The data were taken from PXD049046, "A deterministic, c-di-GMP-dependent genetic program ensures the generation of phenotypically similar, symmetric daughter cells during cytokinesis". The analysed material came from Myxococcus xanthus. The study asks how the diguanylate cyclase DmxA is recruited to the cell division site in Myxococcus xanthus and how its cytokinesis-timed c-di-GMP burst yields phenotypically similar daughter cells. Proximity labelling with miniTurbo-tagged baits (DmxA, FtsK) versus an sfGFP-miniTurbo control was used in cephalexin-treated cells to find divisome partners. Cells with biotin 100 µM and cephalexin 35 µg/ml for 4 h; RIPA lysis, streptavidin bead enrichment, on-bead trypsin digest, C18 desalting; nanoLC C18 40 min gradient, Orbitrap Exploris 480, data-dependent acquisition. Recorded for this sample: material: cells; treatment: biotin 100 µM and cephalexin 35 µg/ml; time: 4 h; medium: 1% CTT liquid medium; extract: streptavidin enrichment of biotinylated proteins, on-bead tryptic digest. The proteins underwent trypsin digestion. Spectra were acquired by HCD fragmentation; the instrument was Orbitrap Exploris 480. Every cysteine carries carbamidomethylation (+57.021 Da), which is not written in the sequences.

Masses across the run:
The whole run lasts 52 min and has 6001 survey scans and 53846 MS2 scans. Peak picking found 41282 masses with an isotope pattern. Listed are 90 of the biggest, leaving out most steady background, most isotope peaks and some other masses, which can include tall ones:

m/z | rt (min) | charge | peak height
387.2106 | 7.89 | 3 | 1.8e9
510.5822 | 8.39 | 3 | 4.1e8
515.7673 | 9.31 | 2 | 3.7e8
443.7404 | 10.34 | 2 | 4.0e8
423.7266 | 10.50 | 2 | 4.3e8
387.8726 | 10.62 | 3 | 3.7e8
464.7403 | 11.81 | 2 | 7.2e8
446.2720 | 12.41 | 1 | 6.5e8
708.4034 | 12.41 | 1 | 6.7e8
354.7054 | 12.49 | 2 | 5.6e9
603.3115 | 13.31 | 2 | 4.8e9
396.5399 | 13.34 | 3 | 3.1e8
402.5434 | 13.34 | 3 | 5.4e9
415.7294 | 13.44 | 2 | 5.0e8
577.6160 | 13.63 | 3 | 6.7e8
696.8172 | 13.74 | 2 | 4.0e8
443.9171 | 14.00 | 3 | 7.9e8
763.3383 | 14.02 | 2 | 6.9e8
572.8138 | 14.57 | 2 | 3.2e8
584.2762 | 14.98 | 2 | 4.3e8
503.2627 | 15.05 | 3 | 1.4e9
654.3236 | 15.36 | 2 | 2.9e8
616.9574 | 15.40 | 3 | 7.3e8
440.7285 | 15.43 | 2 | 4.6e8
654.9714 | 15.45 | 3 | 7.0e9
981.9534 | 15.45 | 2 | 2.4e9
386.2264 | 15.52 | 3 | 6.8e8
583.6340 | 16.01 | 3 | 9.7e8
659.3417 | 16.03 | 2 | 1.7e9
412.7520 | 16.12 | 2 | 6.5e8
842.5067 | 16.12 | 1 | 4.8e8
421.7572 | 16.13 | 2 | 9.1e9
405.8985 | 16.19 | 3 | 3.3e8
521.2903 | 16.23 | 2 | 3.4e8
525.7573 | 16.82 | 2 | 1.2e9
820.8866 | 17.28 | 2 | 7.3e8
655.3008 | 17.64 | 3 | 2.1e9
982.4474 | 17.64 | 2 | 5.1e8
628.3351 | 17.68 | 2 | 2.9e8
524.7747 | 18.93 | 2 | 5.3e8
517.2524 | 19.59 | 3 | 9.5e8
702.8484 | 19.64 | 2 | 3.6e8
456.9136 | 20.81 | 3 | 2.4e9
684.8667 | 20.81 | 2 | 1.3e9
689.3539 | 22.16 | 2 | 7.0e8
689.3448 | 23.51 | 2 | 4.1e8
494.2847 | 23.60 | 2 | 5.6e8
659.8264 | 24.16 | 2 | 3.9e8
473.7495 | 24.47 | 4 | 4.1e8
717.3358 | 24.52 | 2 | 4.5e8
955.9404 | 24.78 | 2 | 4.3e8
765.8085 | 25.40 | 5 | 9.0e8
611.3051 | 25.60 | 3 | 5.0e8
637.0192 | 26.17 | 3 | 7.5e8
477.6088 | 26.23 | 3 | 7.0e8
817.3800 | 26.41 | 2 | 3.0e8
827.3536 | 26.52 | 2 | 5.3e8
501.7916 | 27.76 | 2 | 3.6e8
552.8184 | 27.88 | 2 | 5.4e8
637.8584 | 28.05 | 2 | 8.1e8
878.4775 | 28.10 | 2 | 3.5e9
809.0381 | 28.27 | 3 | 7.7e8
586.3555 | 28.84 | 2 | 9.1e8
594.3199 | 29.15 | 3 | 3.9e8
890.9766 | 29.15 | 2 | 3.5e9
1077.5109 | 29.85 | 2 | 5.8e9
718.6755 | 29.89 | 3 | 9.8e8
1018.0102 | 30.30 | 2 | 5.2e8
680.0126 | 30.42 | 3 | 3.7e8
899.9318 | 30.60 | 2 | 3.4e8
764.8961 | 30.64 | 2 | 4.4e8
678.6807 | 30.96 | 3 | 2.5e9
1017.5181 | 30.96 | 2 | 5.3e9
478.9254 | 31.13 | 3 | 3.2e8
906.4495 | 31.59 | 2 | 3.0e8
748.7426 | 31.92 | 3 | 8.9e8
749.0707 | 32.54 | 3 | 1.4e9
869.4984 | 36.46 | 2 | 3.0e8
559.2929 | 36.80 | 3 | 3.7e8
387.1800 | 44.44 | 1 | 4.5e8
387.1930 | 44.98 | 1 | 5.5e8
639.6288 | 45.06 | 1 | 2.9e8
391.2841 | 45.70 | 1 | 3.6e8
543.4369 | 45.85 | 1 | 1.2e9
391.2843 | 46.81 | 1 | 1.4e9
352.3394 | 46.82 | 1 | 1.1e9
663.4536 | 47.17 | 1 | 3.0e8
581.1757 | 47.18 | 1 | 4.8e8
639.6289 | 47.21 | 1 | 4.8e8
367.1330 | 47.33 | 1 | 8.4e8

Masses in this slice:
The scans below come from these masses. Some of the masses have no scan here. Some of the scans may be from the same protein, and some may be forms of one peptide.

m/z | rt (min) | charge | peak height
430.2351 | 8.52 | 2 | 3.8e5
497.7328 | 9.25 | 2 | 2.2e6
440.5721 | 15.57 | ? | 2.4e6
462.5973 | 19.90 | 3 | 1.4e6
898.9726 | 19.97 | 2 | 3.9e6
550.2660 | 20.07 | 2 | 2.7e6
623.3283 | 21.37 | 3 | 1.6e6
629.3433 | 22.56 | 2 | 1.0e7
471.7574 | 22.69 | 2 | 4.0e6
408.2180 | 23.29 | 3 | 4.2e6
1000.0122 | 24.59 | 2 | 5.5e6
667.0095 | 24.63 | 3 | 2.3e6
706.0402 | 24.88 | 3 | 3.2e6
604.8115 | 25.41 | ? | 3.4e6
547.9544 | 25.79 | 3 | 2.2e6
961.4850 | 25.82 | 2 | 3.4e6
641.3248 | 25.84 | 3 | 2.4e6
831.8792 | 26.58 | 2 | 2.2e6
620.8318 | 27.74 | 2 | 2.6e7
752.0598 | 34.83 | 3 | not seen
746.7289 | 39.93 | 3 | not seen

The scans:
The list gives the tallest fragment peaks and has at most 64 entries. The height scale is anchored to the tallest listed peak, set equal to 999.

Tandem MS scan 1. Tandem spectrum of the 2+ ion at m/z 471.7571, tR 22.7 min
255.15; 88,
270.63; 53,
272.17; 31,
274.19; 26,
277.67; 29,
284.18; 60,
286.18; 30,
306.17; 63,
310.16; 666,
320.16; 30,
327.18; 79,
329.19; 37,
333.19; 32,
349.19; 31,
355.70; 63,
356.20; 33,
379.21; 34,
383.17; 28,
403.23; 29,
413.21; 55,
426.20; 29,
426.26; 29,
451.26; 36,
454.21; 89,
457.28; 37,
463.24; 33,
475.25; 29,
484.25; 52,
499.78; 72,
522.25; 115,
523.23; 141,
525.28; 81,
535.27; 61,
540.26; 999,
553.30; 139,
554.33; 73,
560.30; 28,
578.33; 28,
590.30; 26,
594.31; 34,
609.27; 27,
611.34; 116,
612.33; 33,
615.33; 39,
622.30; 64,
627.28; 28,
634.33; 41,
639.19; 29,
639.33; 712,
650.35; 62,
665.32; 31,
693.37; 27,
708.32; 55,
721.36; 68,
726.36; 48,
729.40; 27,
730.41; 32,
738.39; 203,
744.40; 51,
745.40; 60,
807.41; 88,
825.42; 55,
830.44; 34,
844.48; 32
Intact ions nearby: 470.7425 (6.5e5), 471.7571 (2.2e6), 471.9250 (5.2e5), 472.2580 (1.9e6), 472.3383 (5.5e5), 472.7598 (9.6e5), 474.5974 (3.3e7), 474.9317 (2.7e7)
Candidate: NAK[+226.0776]VVSV
Certainty: 75%
From: Protein translocase subunit SecD (secD, Q1D3B6), if the peptide is right
Explained peaks: 540.26 = b3; 639.33 = b4; 320.16 = b4²⁺; 738.39 = b5; 825.42 = b6; 413.21 = b6²⁺; 286.18 = y3-H2O; 522.25 = b3-H2O; 523.23 = b3-NH3; 622.30 = b4-NH3; 721.36 = b5-NH3; 807.41 = b6-H2O; 463.24 = prec-NH3²⁺; 525.28 = AK[+226.0776]V internal

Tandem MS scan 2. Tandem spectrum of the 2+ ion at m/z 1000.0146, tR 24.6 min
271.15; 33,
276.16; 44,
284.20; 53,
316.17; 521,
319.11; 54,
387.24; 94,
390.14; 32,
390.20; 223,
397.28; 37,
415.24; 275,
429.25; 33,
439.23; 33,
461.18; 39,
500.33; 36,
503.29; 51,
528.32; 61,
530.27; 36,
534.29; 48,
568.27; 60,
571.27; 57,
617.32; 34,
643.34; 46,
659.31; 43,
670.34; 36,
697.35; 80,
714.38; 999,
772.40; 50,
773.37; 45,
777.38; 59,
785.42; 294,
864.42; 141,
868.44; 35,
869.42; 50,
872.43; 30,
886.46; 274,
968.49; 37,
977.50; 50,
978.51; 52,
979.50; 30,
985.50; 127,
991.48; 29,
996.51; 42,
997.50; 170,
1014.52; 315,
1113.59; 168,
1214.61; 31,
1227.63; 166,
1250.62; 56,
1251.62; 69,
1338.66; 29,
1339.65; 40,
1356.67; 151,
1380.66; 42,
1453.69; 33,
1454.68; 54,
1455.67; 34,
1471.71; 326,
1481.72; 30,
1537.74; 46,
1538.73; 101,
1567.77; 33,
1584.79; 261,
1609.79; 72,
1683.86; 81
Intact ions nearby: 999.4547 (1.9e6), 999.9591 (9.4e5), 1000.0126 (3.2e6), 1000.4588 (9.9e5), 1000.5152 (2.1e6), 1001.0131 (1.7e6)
Candidate: MAIVLDENVQTAPNINEK
Certainty: 99%
From: Protein translocase subunit SecD (secD, Q1D3B6)
Explained peaks: 276.16 = y2; 390.20 = y3; 503.29 = y4; 617.32 = y5; 714.38 = y6; 785.42 = y7; 886.46 = y8; 1014.52 = y9; 1113.59 = y10; 1227.63 = y11; 1356.67 = y12; 1471.71 = y13; 1584.79 = y14; 1683.86 = y15; 316.17 = b3; 415.24 = b4; 528.32 = b5; 643.34 = b6; 772.40 = b7; 985.50 = b9; 1214.61 = b11; 697.35 = y6-NH3; 996.51 = y9-H2O; 997.50 = y9-NH3; 1338.66 = y12-H2O; 1339.65 = y12-NH3; 1453.69 = y13-H2O; 1454.68 = y13-NH3; 1567.77 = y14-NH3; 869.42 = b8-NH3; 968.49 = b9-NH3; 387.24 = a4; 500.33 = a5; 284.20 = AIV internal; 397.28 = AIVL internal; 439.23 = PNIN internal; 568.27 = PNINE internal

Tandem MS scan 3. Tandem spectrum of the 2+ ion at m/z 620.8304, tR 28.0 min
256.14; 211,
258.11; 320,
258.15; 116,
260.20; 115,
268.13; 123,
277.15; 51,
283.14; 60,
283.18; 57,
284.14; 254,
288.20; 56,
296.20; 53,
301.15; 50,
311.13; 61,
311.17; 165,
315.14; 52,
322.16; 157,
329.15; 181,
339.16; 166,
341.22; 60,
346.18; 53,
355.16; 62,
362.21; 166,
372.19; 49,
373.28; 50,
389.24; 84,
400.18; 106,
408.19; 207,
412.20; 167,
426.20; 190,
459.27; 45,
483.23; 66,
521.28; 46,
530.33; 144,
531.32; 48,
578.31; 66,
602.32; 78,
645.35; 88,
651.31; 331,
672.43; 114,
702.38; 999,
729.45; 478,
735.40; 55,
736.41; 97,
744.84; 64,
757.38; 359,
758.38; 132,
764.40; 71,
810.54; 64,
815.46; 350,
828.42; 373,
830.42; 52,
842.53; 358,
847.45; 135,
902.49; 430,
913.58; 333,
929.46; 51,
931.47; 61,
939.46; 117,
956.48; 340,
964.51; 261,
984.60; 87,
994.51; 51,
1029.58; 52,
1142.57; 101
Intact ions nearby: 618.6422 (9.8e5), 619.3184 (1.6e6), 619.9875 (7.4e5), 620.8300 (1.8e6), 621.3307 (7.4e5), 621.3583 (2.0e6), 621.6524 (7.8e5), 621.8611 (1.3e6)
Candidate: [-17.0265]-QVGASLGDELIR
Certainty: 99%
From: Protein translocase subunit SecD (secD, Q1D3B6)
Explained peaks: 288.20 = y2; 530.33 = y4; 645.35 = y5; 702.38 = y6; 815.46 = y7; 902.49 = y8; 268.13 = b3; 339.16 = b4; 426.20 = b5; 408.19 = b5-H2O; 521.28 = b6-H2O; 311.17 = a4; 258.15 = SLG internal
Probable second peptide in the scan: ADAAALGGLILEK (2+, m/z 621.36): 258.11 = b3; 329.15 = b4; 389.24 = y3; 400.18 = b5; 672.43 = y6; 729.45 = y7; 842.53 = y8; 913.58 = y9

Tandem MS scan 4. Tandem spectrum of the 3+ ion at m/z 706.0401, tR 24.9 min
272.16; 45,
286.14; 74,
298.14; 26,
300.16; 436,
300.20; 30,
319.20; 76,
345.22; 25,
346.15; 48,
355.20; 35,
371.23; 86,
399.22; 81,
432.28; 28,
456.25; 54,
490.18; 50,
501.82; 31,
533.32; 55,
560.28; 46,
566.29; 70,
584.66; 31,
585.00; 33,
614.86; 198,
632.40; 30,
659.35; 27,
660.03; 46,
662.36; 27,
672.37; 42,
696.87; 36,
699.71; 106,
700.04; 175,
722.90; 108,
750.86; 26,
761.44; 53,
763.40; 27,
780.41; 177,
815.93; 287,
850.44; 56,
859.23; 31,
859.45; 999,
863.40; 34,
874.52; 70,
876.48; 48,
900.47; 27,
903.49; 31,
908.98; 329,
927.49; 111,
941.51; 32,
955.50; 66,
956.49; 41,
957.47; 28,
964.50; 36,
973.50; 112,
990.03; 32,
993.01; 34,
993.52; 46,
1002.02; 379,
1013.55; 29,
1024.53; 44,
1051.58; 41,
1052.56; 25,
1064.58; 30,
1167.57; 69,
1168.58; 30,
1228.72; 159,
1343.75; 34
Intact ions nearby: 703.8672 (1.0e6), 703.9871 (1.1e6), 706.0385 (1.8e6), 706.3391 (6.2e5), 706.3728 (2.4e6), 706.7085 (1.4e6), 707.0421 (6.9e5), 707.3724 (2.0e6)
Candidate: LGEVSADTDPEKLEVTLTAK
Certainty: 99%
From: Protein translocase subunit SecD (secD, Q1D3B6)
Explained peaks: 319.20 = y3; 432.28 = y4; 533.32 = y5; 632.40 = y6; 761.44 = y7; 874.52 = y8; 501.82 = y9²⁺; 1228.72 = y11; 614.86 = y11²⁺; 1343.75 = y12; 672.37 = y12²⁺; 722.90 = y13²⁺; 780.41 = y14²⁺; 815.93 = y15²⁺; 859.45 = y16²⁺; 908.98 = y17²⁺; 973.50 = y18²⁺; 1002.02 = y19²⁺; 300.16 = b3; 399.22 = b4; 850.44 = y16-H2O²⁺; 900.47 = y17-NH3²⁺; 964.50 = y18-H2O²⁺; 993.01 = y19-H2O²⁺; 272.16 = a3; 371.23 = a4; 700.04 = prec-H2O³⁺; 286.14 = GEV internal; 355.20 = PEK internal; 993.52 = y19-H2O²⁺ M+1

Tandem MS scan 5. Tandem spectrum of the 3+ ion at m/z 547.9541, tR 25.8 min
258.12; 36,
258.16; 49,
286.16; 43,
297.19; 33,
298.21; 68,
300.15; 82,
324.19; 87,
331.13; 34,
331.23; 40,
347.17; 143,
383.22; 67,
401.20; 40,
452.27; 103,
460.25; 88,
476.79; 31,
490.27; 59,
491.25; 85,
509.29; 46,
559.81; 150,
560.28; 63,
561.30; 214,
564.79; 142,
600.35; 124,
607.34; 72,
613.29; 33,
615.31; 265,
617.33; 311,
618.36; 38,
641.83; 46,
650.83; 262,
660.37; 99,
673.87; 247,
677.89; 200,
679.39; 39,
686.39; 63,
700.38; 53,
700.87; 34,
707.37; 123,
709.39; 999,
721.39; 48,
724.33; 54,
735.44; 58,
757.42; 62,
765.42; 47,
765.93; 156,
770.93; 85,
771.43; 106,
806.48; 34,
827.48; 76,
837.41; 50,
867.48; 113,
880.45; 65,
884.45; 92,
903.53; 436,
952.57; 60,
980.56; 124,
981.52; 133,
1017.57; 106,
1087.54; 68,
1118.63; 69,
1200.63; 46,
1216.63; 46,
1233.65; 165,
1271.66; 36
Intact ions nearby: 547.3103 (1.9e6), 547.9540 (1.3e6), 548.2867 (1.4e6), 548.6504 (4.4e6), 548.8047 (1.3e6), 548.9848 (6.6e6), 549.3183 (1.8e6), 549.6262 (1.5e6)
Candidate: EVLATFTDFKEVSR
Certainty: 99%
From: Protein translocase subunit SecD (secD, Q1D3B6)
Explained peaks: 490.27 = y4; 618.36 = y5; 765.42 = y6; 383.22 = y6²⁺; 880.45 = y7; 491.25 = y8²⁺; 564.79 = y9²⁺; 615.31 = y10²⁺; 650.83 = y11²⁺; 707.37 = y12²⁺; 600.35 = y5-H2O; 641.83 = y11-H2O²⁺; 324.19 = b3-H2O
Probable second peptide in the scan: IIAIDTNPAKFELAK (3+, m/z 548.65): 298.21 = b3; 331.23 = y3; 607.34 = y5; 735.44 = y6; 903.53 = y8; 1017.57 = y9; 1233.65 = y11

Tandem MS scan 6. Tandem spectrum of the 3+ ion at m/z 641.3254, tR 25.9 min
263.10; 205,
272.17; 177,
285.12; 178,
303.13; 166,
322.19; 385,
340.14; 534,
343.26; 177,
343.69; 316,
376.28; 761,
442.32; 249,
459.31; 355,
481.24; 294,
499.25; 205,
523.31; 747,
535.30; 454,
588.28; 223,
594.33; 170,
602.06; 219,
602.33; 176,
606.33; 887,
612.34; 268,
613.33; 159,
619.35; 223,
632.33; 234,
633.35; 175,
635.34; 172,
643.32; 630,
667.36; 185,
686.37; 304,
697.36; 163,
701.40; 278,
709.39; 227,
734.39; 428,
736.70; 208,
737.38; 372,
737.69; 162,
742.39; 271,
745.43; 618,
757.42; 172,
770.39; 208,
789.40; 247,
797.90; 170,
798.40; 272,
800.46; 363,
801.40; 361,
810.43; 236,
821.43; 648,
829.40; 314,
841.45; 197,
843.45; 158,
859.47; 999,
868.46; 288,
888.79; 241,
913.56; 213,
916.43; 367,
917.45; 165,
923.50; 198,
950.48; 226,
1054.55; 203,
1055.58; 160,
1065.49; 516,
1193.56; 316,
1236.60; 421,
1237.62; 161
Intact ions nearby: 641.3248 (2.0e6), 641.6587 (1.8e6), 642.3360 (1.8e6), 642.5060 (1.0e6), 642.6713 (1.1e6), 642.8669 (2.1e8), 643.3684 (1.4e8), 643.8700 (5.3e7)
Candidate: SGASLTLVQDESQANVFR
Certainty: 99%
From: Protein translocase subunit SecD (secD, Q1D3B6)
Explained peaks: 322.19 = y2; 535.30 = y4; 606.33 = y5; 734.39 = y6; 821.43 = y7; 950.48 = y8; 1065.49 = y9; 1193.56 = y10; 810.43 = y14²⁺; 303.13 = b4; 588.28 = y10-H2O²⁺; 285.12 = b4-H2O; 499.25 = b6-H2O; 612.34 = b7-H2O

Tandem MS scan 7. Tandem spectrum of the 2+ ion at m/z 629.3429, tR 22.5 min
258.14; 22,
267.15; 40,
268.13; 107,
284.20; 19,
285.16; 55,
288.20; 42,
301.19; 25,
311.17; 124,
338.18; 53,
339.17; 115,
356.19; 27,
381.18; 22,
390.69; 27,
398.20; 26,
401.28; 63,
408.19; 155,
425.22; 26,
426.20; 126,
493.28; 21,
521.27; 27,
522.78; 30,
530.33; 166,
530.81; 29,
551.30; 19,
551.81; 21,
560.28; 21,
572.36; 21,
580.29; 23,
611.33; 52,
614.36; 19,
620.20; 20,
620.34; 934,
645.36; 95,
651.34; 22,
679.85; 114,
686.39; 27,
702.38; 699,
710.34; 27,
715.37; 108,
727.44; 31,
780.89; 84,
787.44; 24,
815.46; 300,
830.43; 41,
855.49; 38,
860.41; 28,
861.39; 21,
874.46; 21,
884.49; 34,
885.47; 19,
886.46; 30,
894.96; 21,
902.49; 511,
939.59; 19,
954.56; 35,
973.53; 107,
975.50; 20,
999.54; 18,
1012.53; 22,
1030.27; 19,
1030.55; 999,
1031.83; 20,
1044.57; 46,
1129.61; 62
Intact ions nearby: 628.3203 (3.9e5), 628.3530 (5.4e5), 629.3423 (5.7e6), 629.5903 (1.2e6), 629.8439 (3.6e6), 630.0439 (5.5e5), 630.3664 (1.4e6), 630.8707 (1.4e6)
Relative to scan 3, the neutral mass is about 17.02 Da heavier. Shared peaks include scan 3's y2, y4, y5, y6, y7 and y8. Shifted by that mass: that scan's b3 to 285.16, b4 to 356.19.
Candidate: QVGASLGDELIR
Certainty: 99%
From: Protein translocase subunit SecD (secD, Q1D3B6)
Explained peaks: 288.20 = y2; 401.28 = y3; 530.33 = y4; 645.36 = y5; 702.38 = y6; 815.46 = y7; 902.49 = y8; 973.53 = y9; 1030.55 = y10; 1129.61 = y11; 285.16 = b3; 356.19 = b4; 884.49 = y8-H2O; 885.47 = y8-NH3; 1012.53 = y10-H2O; 267.15 = b3-H2O; 268.13 = b3-NH3; 338.18 = b4-H2O; 339.17 = b4-NH3; 425.22 = b5-H2O; 426.20 = b5-NH3; 710.34 = b8-H2O; 620.34 = prec-H2O²⁺; 258.14 = SLG internal

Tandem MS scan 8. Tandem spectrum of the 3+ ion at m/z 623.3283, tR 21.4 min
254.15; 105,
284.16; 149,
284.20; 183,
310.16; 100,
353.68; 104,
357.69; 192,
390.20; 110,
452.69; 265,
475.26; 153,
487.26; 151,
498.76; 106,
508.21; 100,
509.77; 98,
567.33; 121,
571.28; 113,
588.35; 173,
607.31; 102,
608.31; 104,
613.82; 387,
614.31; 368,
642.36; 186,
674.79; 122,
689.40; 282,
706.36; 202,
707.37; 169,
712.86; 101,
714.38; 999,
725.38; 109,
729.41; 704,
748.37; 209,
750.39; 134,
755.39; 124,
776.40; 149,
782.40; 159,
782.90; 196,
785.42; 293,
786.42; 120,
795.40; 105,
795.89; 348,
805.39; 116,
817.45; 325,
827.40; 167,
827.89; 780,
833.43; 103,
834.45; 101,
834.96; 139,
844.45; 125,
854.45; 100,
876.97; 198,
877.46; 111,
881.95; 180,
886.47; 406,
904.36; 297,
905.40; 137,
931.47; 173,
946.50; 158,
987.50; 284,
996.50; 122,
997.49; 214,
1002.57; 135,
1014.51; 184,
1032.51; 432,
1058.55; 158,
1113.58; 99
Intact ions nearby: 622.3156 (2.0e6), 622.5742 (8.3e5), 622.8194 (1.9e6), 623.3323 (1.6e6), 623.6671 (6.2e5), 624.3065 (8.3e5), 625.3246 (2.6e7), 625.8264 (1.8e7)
Against scan 2, this peptide measures about 131.05 Da lighter. The peaks in common include scan 2's y3, y6, y7, y8, y9 and y10. Shifted by that mass: that scan's b9 to 854.45 (b8 here).
Candidate: AIVLDENVQTAPNINEK
Certainty: 99%
From: Protein translocase subunit SecD (secD, Q1D3B6)
Explained peaks: 390.20 = y3; 714.38 = y6; 357.69 = y6²⁺; 785.42 = y7; 886.47 = y8; 1014.51 = y9; 1113.58 = y10; 614.31 = y11²⁺; 284.20 = b3; 755.39 = b7; 854.45 = b8; 996.50 = y9-H2O; 997.49 = y9-NH3; 498.76 = y9-H2O²⁺; 833.43 = y15-H2O²⁺

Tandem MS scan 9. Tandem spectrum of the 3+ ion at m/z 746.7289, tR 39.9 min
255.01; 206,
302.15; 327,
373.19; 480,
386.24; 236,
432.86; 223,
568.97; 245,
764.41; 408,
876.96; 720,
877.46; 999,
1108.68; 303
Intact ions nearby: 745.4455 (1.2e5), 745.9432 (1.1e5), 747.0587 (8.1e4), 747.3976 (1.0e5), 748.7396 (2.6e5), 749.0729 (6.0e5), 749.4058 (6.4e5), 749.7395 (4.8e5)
Candidate: GLMAIPQHFLQDSVLQGLDR
Certainty: 60%
From: L-lysine 2,3-aminomutase (MXAN_4699, Q1D3A8), if the peptide is right
Explained peaks: 764.41 = y13²⁺; 876.96 = y15²⁺; 302.15 = b3; 373.19 = b4; 877.46 = y15²⁺ M+1

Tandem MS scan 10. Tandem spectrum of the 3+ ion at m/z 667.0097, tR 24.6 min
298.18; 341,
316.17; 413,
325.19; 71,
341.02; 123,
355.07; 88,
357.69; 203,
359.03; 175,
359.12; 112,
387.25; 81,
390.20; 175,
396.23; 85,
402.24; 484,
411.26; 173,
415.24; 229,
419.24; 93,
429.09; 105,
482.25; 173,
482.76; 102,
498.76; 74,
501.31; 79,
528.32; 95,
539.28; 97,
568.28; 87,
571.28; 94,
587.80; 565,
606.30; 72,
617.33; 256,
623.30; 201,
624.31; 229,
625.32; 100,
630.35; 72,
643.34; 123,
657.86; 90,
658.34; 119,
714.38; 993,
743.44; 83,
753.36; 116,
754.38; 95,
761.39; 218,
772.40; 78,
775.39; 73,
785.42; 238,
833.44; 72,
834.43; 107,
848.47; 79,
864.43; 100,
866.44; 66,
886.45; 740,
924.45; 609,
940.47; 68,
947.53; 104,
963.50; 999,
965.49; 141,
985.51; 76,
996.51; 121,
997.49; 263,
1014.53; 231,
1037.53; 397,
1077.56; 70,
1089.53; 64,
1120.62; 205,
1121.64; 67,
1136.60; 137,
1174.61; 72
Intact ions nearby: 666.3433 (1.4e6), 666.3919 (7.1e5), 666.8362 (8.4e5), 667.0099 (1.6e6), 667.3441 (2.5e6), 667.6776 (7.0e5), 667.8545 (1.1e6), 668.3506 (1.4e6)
Same neutral mass as scan 2, at another charge and at about the same time. Recurring here: scan 2's b7, b9, y3, y5, y6, y7, y8 and y9.
Candidate: MAIVLDENVQTAPNINEK
Certainty: 99%
From: Protein translocase subunit SecD (secD, Q1D3B6)
Explained peaks: 390.20 = y3; 617.33 = y5; 714.38 = y6; 357.69 = y6²⁺; 785.42 = y7; 886.45 = y8; 1014.53 = y9; 316.17 = b3; 415.24 = b4; 528.32 = b5; 643.34 = b6; 772.40 = b7; 985.51 = b9; 996.51 = y9-H2O; 997.49 = y9-NH3; 498.76 = y9-H2O²⁺; 754.38 = b7-H2O; 387.25 = a4; 325.19 = PNI internal; 359.12 = DEN internal

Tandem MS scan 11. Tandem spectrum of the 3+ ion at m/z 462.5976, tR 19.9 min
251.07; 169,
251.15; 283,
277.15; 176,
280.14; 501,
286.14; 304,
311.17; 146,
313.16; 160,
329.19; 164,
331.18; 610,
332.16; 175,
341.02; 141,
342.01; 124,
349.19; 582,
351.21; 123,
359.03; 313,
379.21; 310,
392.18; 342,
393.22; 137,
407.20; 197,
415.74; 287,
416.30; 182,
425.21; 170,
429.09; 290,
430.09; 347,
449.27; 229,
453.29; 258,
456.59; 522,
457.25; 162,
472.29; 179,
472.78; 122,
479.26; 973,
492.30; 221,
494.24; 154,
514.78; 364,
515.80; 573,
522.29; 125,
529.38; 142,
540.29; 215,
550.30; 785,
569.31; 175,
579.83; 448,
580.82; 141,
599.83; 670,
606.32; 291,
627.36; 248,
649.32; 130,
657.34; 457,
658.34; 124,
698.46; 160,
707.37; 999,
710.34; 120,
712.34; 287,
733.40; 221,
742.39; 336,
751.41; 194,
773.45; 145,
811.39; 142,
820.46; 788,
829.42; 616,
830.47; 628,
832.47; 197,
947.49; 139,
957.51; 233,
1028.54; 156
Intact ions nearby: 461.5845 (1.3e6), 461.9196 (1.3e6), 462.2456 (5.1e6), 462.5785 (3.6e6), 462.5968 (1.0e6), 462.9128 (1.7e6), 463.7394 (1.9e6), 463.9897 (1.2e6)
Relative to scan 7, this peptide measures about 128.10 Da heavier. Shifted by that mass: that scan's y2 to 416.30 (y3 here), y3 to 529.38 (y4 here), y5 to 773.45 (y6 here), y6 to 830.47 (y7 here).
Candidate: QVGASLGDELIRK
Certainty: 99%
From: Protein translocase subunit SecD (secD, Q1D3B6)
Explained peaks: 416.30 = y3; 529.38 = y4; 773.45 = y6; 830.47 = y7; 415.74 = y7²⁺; 472.29 = y8²⁺; 515.80 = y9²⁺; 579.83 = y11²⁺; 425.21 = b5-H2O; 710.34 = b8-H2O; 456.59 = prec-H2O³⁺

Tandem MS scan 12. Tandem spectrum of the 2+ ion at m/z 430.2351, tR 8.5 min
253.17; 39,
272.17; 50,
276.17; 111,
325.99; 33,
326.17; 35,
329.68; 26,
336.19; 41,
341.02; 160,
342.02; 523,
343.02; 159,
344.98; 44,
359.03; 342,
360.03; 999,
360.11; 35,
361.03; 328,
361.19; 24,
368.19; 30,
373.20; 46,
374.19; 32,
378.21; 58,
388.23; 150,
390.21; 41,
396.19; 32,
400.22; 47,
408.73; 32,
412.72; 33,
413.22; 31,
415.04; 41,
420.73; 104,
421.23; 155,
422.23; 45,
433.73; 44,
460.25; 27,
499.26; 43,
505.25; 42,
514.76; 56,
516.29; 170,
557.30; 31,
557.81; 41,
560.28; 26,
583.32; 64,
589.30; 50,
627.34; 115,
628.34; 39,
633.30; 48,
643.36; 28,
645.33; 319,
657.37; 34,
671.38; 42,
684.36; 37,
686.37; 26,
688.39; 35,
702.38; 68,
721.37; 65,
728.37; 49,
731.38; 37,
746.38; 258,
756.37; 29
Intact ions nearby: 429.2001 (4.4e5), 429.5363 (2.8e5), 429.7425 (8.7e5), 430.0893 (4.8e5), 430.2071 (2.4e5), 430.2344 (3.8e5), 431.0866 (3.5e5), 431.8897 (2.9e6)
Candidate: LTEQGVGR
Certainty: 99%
From: Protein translocase subunit SecD (secD, Q1D3B6)
Explained peaks: 388.23 = y4; 516.29 = y5; 645.33 = y6; 746.38 = y7; 628.34 = b6; 499.26 = y5-NH3; 728.37 = y7-H2O; 326.17 = b3-H2O; 421.23 = prec-H2O²⁺

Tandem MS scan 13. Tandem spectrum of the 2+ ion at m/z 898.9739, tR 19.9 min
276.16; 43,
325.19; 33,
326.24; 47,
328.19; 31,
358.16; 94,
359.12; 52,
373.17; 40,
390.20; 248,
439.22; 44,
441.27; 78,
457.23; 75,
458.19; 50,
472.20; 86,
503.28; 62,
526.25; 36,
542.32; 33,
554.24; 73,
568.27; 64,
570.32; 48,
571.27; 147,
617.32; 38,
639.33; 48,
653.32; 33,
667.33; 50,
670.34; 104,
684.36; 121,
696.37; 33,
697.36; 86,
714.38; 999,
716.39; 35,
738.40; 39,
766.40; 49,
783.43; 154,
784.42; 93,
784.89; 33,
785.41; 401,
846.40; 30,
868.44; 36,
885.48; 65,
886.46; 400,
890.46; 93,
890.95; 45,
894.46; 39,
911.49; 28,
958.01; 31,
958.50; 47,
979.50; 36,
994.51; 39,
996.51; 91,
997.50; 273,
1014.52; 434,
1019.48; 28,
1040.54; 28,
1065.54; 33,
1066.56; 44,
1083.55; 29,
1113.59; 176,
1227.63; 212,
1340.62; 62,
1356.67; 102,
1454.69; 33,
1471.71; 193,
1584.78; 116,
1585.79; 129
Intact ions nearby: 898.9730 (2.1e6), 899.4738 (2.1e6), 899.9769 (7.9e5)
Against scan 8, the neutral mass is about 71.03 Da lighter. Shared peaks include that scan's y3, y6, y7, y8, y9 and y10. Moved by the same mass: that scan's b7 to 684.36 (b6 here), b8 to 783.43 (b7 here).
Candidate: IVLDENVQTAPNINEK
Certainty: 99%
From: Protein translocase subunit SecD (secD, Q1D3B6)
Explained peaks: 276.16 = y2; 390.20 = y3; 503.28 = y4; 617.32 = y5; 714.38 = y6; 785.41 = y7; 886.46 = y8; 1014.52 = y9; 1113.59 = y10; 1227.63 = y11; 1356.67 = y12; 1471.71 = y13; 1584.78 = y14; 326.24 = b3; 441.27 = b4; 570.32 = b5; 684.36 = b6; 783.43 = b7; 911.49 = b8; 373.17 = y3-NH3; 696.37 = y6-H2O; 697.36 = y6-NH3; 996.51 = y9-H2O; 997.50 = y9-NH3; 1454.69 = y13-NH3; 667.33 = b6-NH3; 766.40 = b7-NH3; 894.46 = b8-NH3; 994.51 = b9-H2O; 542.32 = a5; 890.46 = prec-NH3²⁺; 325.19 = PNI internal; 328.19 = VLD internal; 358.16 = LDE internal; 359.12 = DEN internal; 457.23 = VLDE internal; 458.19 = DENV internal; 472.20 = LDEN internal; 568.27 = PNINE internal; 1585.79 = y14 M+1

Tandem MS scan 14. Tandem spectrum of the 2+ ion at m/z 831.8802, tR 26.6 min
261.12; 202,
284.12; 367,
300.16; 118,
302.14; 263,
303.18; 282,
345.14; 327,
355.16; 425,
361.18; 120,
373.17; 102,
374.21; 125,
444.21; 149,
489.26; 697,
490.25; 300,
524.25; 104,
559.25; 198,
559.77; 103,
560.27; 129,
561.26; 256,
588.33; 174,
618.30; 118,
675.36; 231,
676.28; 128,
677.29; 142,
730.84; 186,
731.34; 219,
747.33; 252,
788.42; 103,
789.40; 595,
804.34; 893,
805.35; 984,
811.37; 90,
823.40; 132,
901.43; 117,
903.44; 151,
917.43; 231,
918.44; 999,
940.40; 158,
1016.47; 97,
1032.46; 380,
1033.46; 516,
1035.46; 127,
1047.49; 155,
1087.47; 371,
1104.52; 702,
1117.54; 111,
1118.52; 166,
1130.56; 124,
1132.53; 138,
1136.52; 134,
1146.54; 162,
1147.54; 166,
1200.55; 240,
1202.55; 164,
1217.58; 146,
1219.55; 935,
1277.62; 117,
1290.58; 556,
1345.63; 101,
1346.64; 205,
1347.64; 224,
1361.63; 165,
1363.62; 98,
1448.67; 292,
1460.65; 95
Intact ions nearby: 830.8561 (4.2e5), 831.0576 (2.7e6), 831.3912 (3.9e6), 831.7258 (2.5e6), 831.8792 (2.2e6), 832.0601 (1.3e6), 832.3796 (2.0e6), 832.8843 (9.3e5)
Candidate: DVSAADWENSVWQR
Certainty: 99%
From: L-lysine 2,3-aminomutase (MXAN_4699, Q1D3A8)
Explained peaks: 303.18 = y2; 489.26 = y3; 588.33 = y4; 675.36 = y5; 789.40 = y6; 918.44 = y7; 1104.52 = y8; 1219.55 = y9; 1290.58 = y10; 1361.63 = y11; 1448.67 = y12; 302.14 = b3; 373.17 = b4; 444.21 = b5; 284.12 = b3-H2O; 355.16 = b4-H2O; 345.14 = SAAD internal
Probable second peptide in the scan: GATPPGSTYSDLQAIDIGADAEEGR (3+, m/z 831.06): 361.18 = y3; 561.26 = y5; 747.33 = y7; 804.34 = y8; 917.43 = y9; 1032.46 = y10

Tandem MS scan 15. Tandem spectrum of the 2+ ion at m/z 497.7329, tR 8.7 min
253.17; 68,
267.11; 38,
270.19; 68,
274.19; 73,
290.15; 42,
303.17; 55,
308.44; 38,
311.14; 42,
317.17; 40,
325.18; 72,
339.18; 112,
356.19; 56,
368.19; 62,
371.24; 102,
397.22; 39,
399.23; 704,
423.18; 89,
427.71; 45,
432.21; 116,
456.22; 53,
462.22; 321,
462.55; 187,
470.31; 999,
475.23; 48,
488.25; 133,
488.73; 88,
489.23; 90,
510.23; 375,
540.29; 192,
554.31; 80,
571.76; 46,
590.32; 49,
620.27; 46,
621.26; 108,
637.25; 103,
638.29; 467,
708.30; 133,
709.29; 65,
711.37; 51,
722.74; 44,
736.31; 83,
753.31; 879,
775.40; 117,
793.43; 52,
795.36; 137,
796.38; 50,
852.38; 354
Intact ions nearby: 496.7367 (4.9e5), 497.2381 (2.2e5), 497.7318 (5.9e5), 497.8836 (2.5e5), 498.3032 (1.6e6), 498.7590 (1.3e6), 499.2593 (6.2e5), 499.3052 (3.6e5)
Candidate: AAVDQGYDR
Certainty: 99%
From: Protein translocase subunit SecD (secD, Q1D3B6)
Explained peaks: 290.15 = y2; 510.23 = y4; 638.29 = y5; 753.31 = y6; 852.38 = y7; 462.22 = y8²⁺; 621.26 = y5-NH3; 311.14 = y5-NH3²⁺; 488.73 = prec-H2O²⁺; 489.23 = prec-H2O²⁺ M+1

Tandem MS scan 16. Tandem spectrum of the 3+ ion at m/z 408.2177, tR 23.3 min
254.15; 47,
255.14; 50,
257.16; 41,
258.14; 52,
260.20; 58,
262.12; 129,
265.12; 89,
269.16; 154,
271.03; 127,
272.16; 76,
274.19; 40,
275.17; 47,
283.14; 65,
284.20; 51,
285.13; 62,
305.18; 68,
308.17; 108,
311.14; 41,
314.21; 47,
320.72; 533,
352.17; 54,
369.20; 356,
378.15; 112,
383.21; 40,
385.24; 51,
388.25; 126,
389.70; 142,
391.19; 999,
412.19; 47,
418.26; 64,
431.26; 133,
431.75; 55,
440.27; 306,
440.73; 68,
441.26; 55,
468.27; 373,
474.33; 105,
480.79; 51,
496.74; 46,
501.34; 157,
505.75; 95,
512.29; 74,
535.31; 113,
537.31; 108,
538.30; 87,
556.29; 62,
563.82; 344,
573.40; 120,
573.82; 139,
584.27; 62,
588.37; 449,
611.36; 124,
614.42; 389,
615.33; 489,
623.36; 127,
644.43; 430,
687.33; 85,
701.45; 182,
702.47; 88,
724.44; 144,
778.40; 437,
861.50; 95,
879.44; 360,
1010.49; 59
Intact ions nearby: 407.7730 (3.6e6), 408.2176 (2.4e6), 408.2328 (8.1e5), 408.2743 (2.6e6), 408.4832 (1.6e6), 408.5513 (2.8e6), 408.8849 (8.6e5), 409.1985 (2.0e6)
Candidate: VIMTYFVHGR
Certainty: 99%
From: Protein translocase subunit SecD (secD, Q1D3B6)
Explained peaks: 369.20 = y3; 468.27 = y4; 308.17 = y5²⁺; 778.40 = y6; 389.70 = y6²⁺; 879.44 = y7; 1010.49 = y8; 505.75 = y8²⁺; 352.17 = y3-NH3; 496.74 = y8-H2O²⁺; 412.19 = TYF internal

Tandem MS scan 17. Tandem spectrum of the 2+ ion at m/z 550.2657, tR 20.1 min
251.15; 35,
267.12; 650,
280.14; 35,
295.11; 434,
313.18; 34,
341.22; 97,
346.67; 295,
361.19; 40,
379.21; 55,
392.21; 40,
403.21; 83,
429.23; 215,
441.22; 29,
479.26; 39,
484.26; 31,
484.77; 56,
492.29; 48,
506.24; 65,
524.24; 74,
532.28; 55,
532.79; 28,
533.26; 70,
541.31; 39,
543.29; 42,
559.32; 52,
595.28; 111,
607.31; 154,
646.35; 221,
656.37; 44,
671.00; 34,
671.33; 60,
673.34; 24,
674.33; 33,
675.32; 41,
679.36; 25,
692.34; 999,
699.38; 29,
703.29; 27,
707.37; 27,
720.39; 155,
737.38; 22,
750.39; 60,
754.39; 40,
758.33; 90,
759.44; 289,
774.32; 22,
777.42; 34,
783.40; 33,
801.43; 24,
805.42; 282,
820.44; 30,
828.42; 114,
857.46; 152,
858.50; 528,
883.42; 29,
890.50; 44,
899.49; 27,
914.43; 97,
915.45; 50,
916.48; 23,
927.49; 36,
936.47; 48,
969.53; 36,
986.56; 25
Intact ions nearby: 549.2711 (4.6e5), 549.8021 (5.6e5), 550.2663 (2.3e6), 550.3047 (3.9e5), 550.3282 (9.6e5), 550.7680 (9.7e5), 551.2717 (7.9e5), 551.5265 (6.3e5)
Candidate: YMLPAYADR
Certainty: 99%
From: L-lysine 2,3-aminomutase (MXAN_4699, Q1D3A8)
Explained peaks: 361.19 = y3; 524.24 = y4; 595.28 = y5; 692.34 = y6; 346.67 = y6²⁺; 805.42 = y7; 403.21 = y7²⁺; 936.47 = y8; 295.11 = b2; 506.24 = y4-H2O; 674.33 = y6-H2O; 675.32 = y6-NH3; 267.12 = a2

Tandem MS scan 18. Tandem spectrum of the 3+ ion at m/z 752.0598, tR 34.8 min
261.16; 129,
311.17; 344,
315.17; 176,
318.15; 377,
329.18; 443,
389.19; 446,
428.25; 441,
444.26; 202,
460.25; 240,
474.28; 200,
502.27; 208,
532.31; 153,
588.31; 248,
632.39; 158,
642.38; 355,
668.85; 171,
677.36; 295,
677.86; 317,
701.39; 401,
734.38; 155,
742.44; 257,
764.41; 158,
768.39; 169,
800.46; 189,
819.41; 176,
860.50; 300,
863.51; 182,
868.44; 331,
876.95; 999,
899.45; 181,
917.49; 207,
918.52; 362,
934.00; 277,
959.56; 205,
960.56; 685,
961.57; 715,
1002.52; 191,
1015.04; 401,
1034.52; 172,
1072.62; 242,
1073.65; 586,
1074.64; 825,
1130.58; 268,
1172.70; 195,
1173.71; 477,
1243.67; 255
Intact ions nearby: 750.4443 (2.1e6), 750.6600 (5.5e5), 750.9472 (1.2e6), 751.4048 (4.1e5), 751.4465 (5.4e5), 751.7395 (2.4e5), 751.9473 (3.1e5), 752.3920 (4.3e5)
Candidate: GLM[+15.9949]AIPQHFLQDSVLQGLDR
Certainty: 99%
From: L-lysine 2,3-aminomutase (MXAN_4699, Q1D3A8)
Explained peaks: 460.25 = y4; 588.31 = y5; 701.39 = y6; 800.46 = y7; 444.26 = y8²⁺; 1002.52 = y9; 1130.58 = y10; 1243.67 = y11; 764.41 = y13²⁺; 876.95 = y15²⁺; 318.15 = b3; 389.19 = b4; 502.27 = b5; 868.44 = y15-NH3²⁺; 768.39 = b14-H2O²⁺; 474.28 = a5; 428.25 = SVLQ internal

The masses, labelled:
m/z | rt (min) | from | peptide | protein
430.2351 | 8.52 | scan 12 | LTEQGVGR | secD
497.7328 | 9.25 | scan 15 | AAVDQGYDR | secD
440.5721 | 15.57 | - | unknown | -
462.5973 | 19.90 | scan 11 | QVGASLGDELIRK | secD
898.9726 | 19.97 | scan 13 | IVLDENVQTAPNINEK | secD
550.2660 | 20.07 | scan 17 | YMLPAYADR | L-lysine 2,3-aminomutase (Q1D3A8)
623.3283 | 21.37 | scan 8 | AIVLDENVQTAPNINEK | secD
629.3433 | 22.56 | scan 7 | QVGASLGDELIR | secD
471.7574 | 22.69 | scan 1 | NAK[+226.0776]VVSV (uncertain) | secD, if the peptide is right
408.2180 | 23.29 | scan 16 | VIMTYFVHGR | secD
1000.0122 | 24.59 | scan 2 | MAIVLDENVQTAPNINEK | secD
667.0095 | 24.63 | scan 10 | MAIVLDENVQTAPNINEK | secD
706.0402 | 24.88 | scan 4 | LGEVSADTDPEKLEVTLTAK | secD
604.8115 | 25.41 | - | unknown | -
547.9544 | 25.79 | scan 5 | EVLATFTDFKEVSR | secD
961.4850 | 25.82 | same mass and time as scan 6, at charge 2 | SGASLTLVQDESQANVFR | secD
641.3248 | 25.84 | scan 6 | SGASLTLVQDESQANVFR | secD
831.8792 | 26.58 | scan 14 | DVSAADWENSVWQR | L-lysine 2,3-aminomutase (Q1D3A8)
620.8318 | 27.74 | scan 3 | [-17.0265]-QVGASLGDELIR | secD
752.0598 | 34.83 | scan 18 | GLM[+15.9949]AIPQHFLQDSVLQGLDR | L-lysine 2,3-aminomutase (Q1D3A8)
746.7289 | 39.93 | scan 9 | GLMAIPQHFLQDSVLQGLDR (uncertain) | L-lysine 2,3-aminomutase (Q1D3A8), if the peptide is right

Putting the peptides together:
- Scans 2, 3, 4, 5, 6, 7, 8, 10, 11, 12, 13, 15 and 16: 11 peptides of Protein translocase subunit SecD (secD, Q1D3B6). These scans cover residues 101-120, 131-162, 342-349, 351-368, 416-428, 515-523 and 574-583 of its 590 residues. Scan 1 may belong here too.
- Scans 14, 17 and 18: 3 peptides of L-lysine 2,3-aminomutase (MXAN_4699, Q1D3A8). These scans cover residues 40-53, 114-122 and 250-269 of its 456 residues. Scan 9 may belong here too.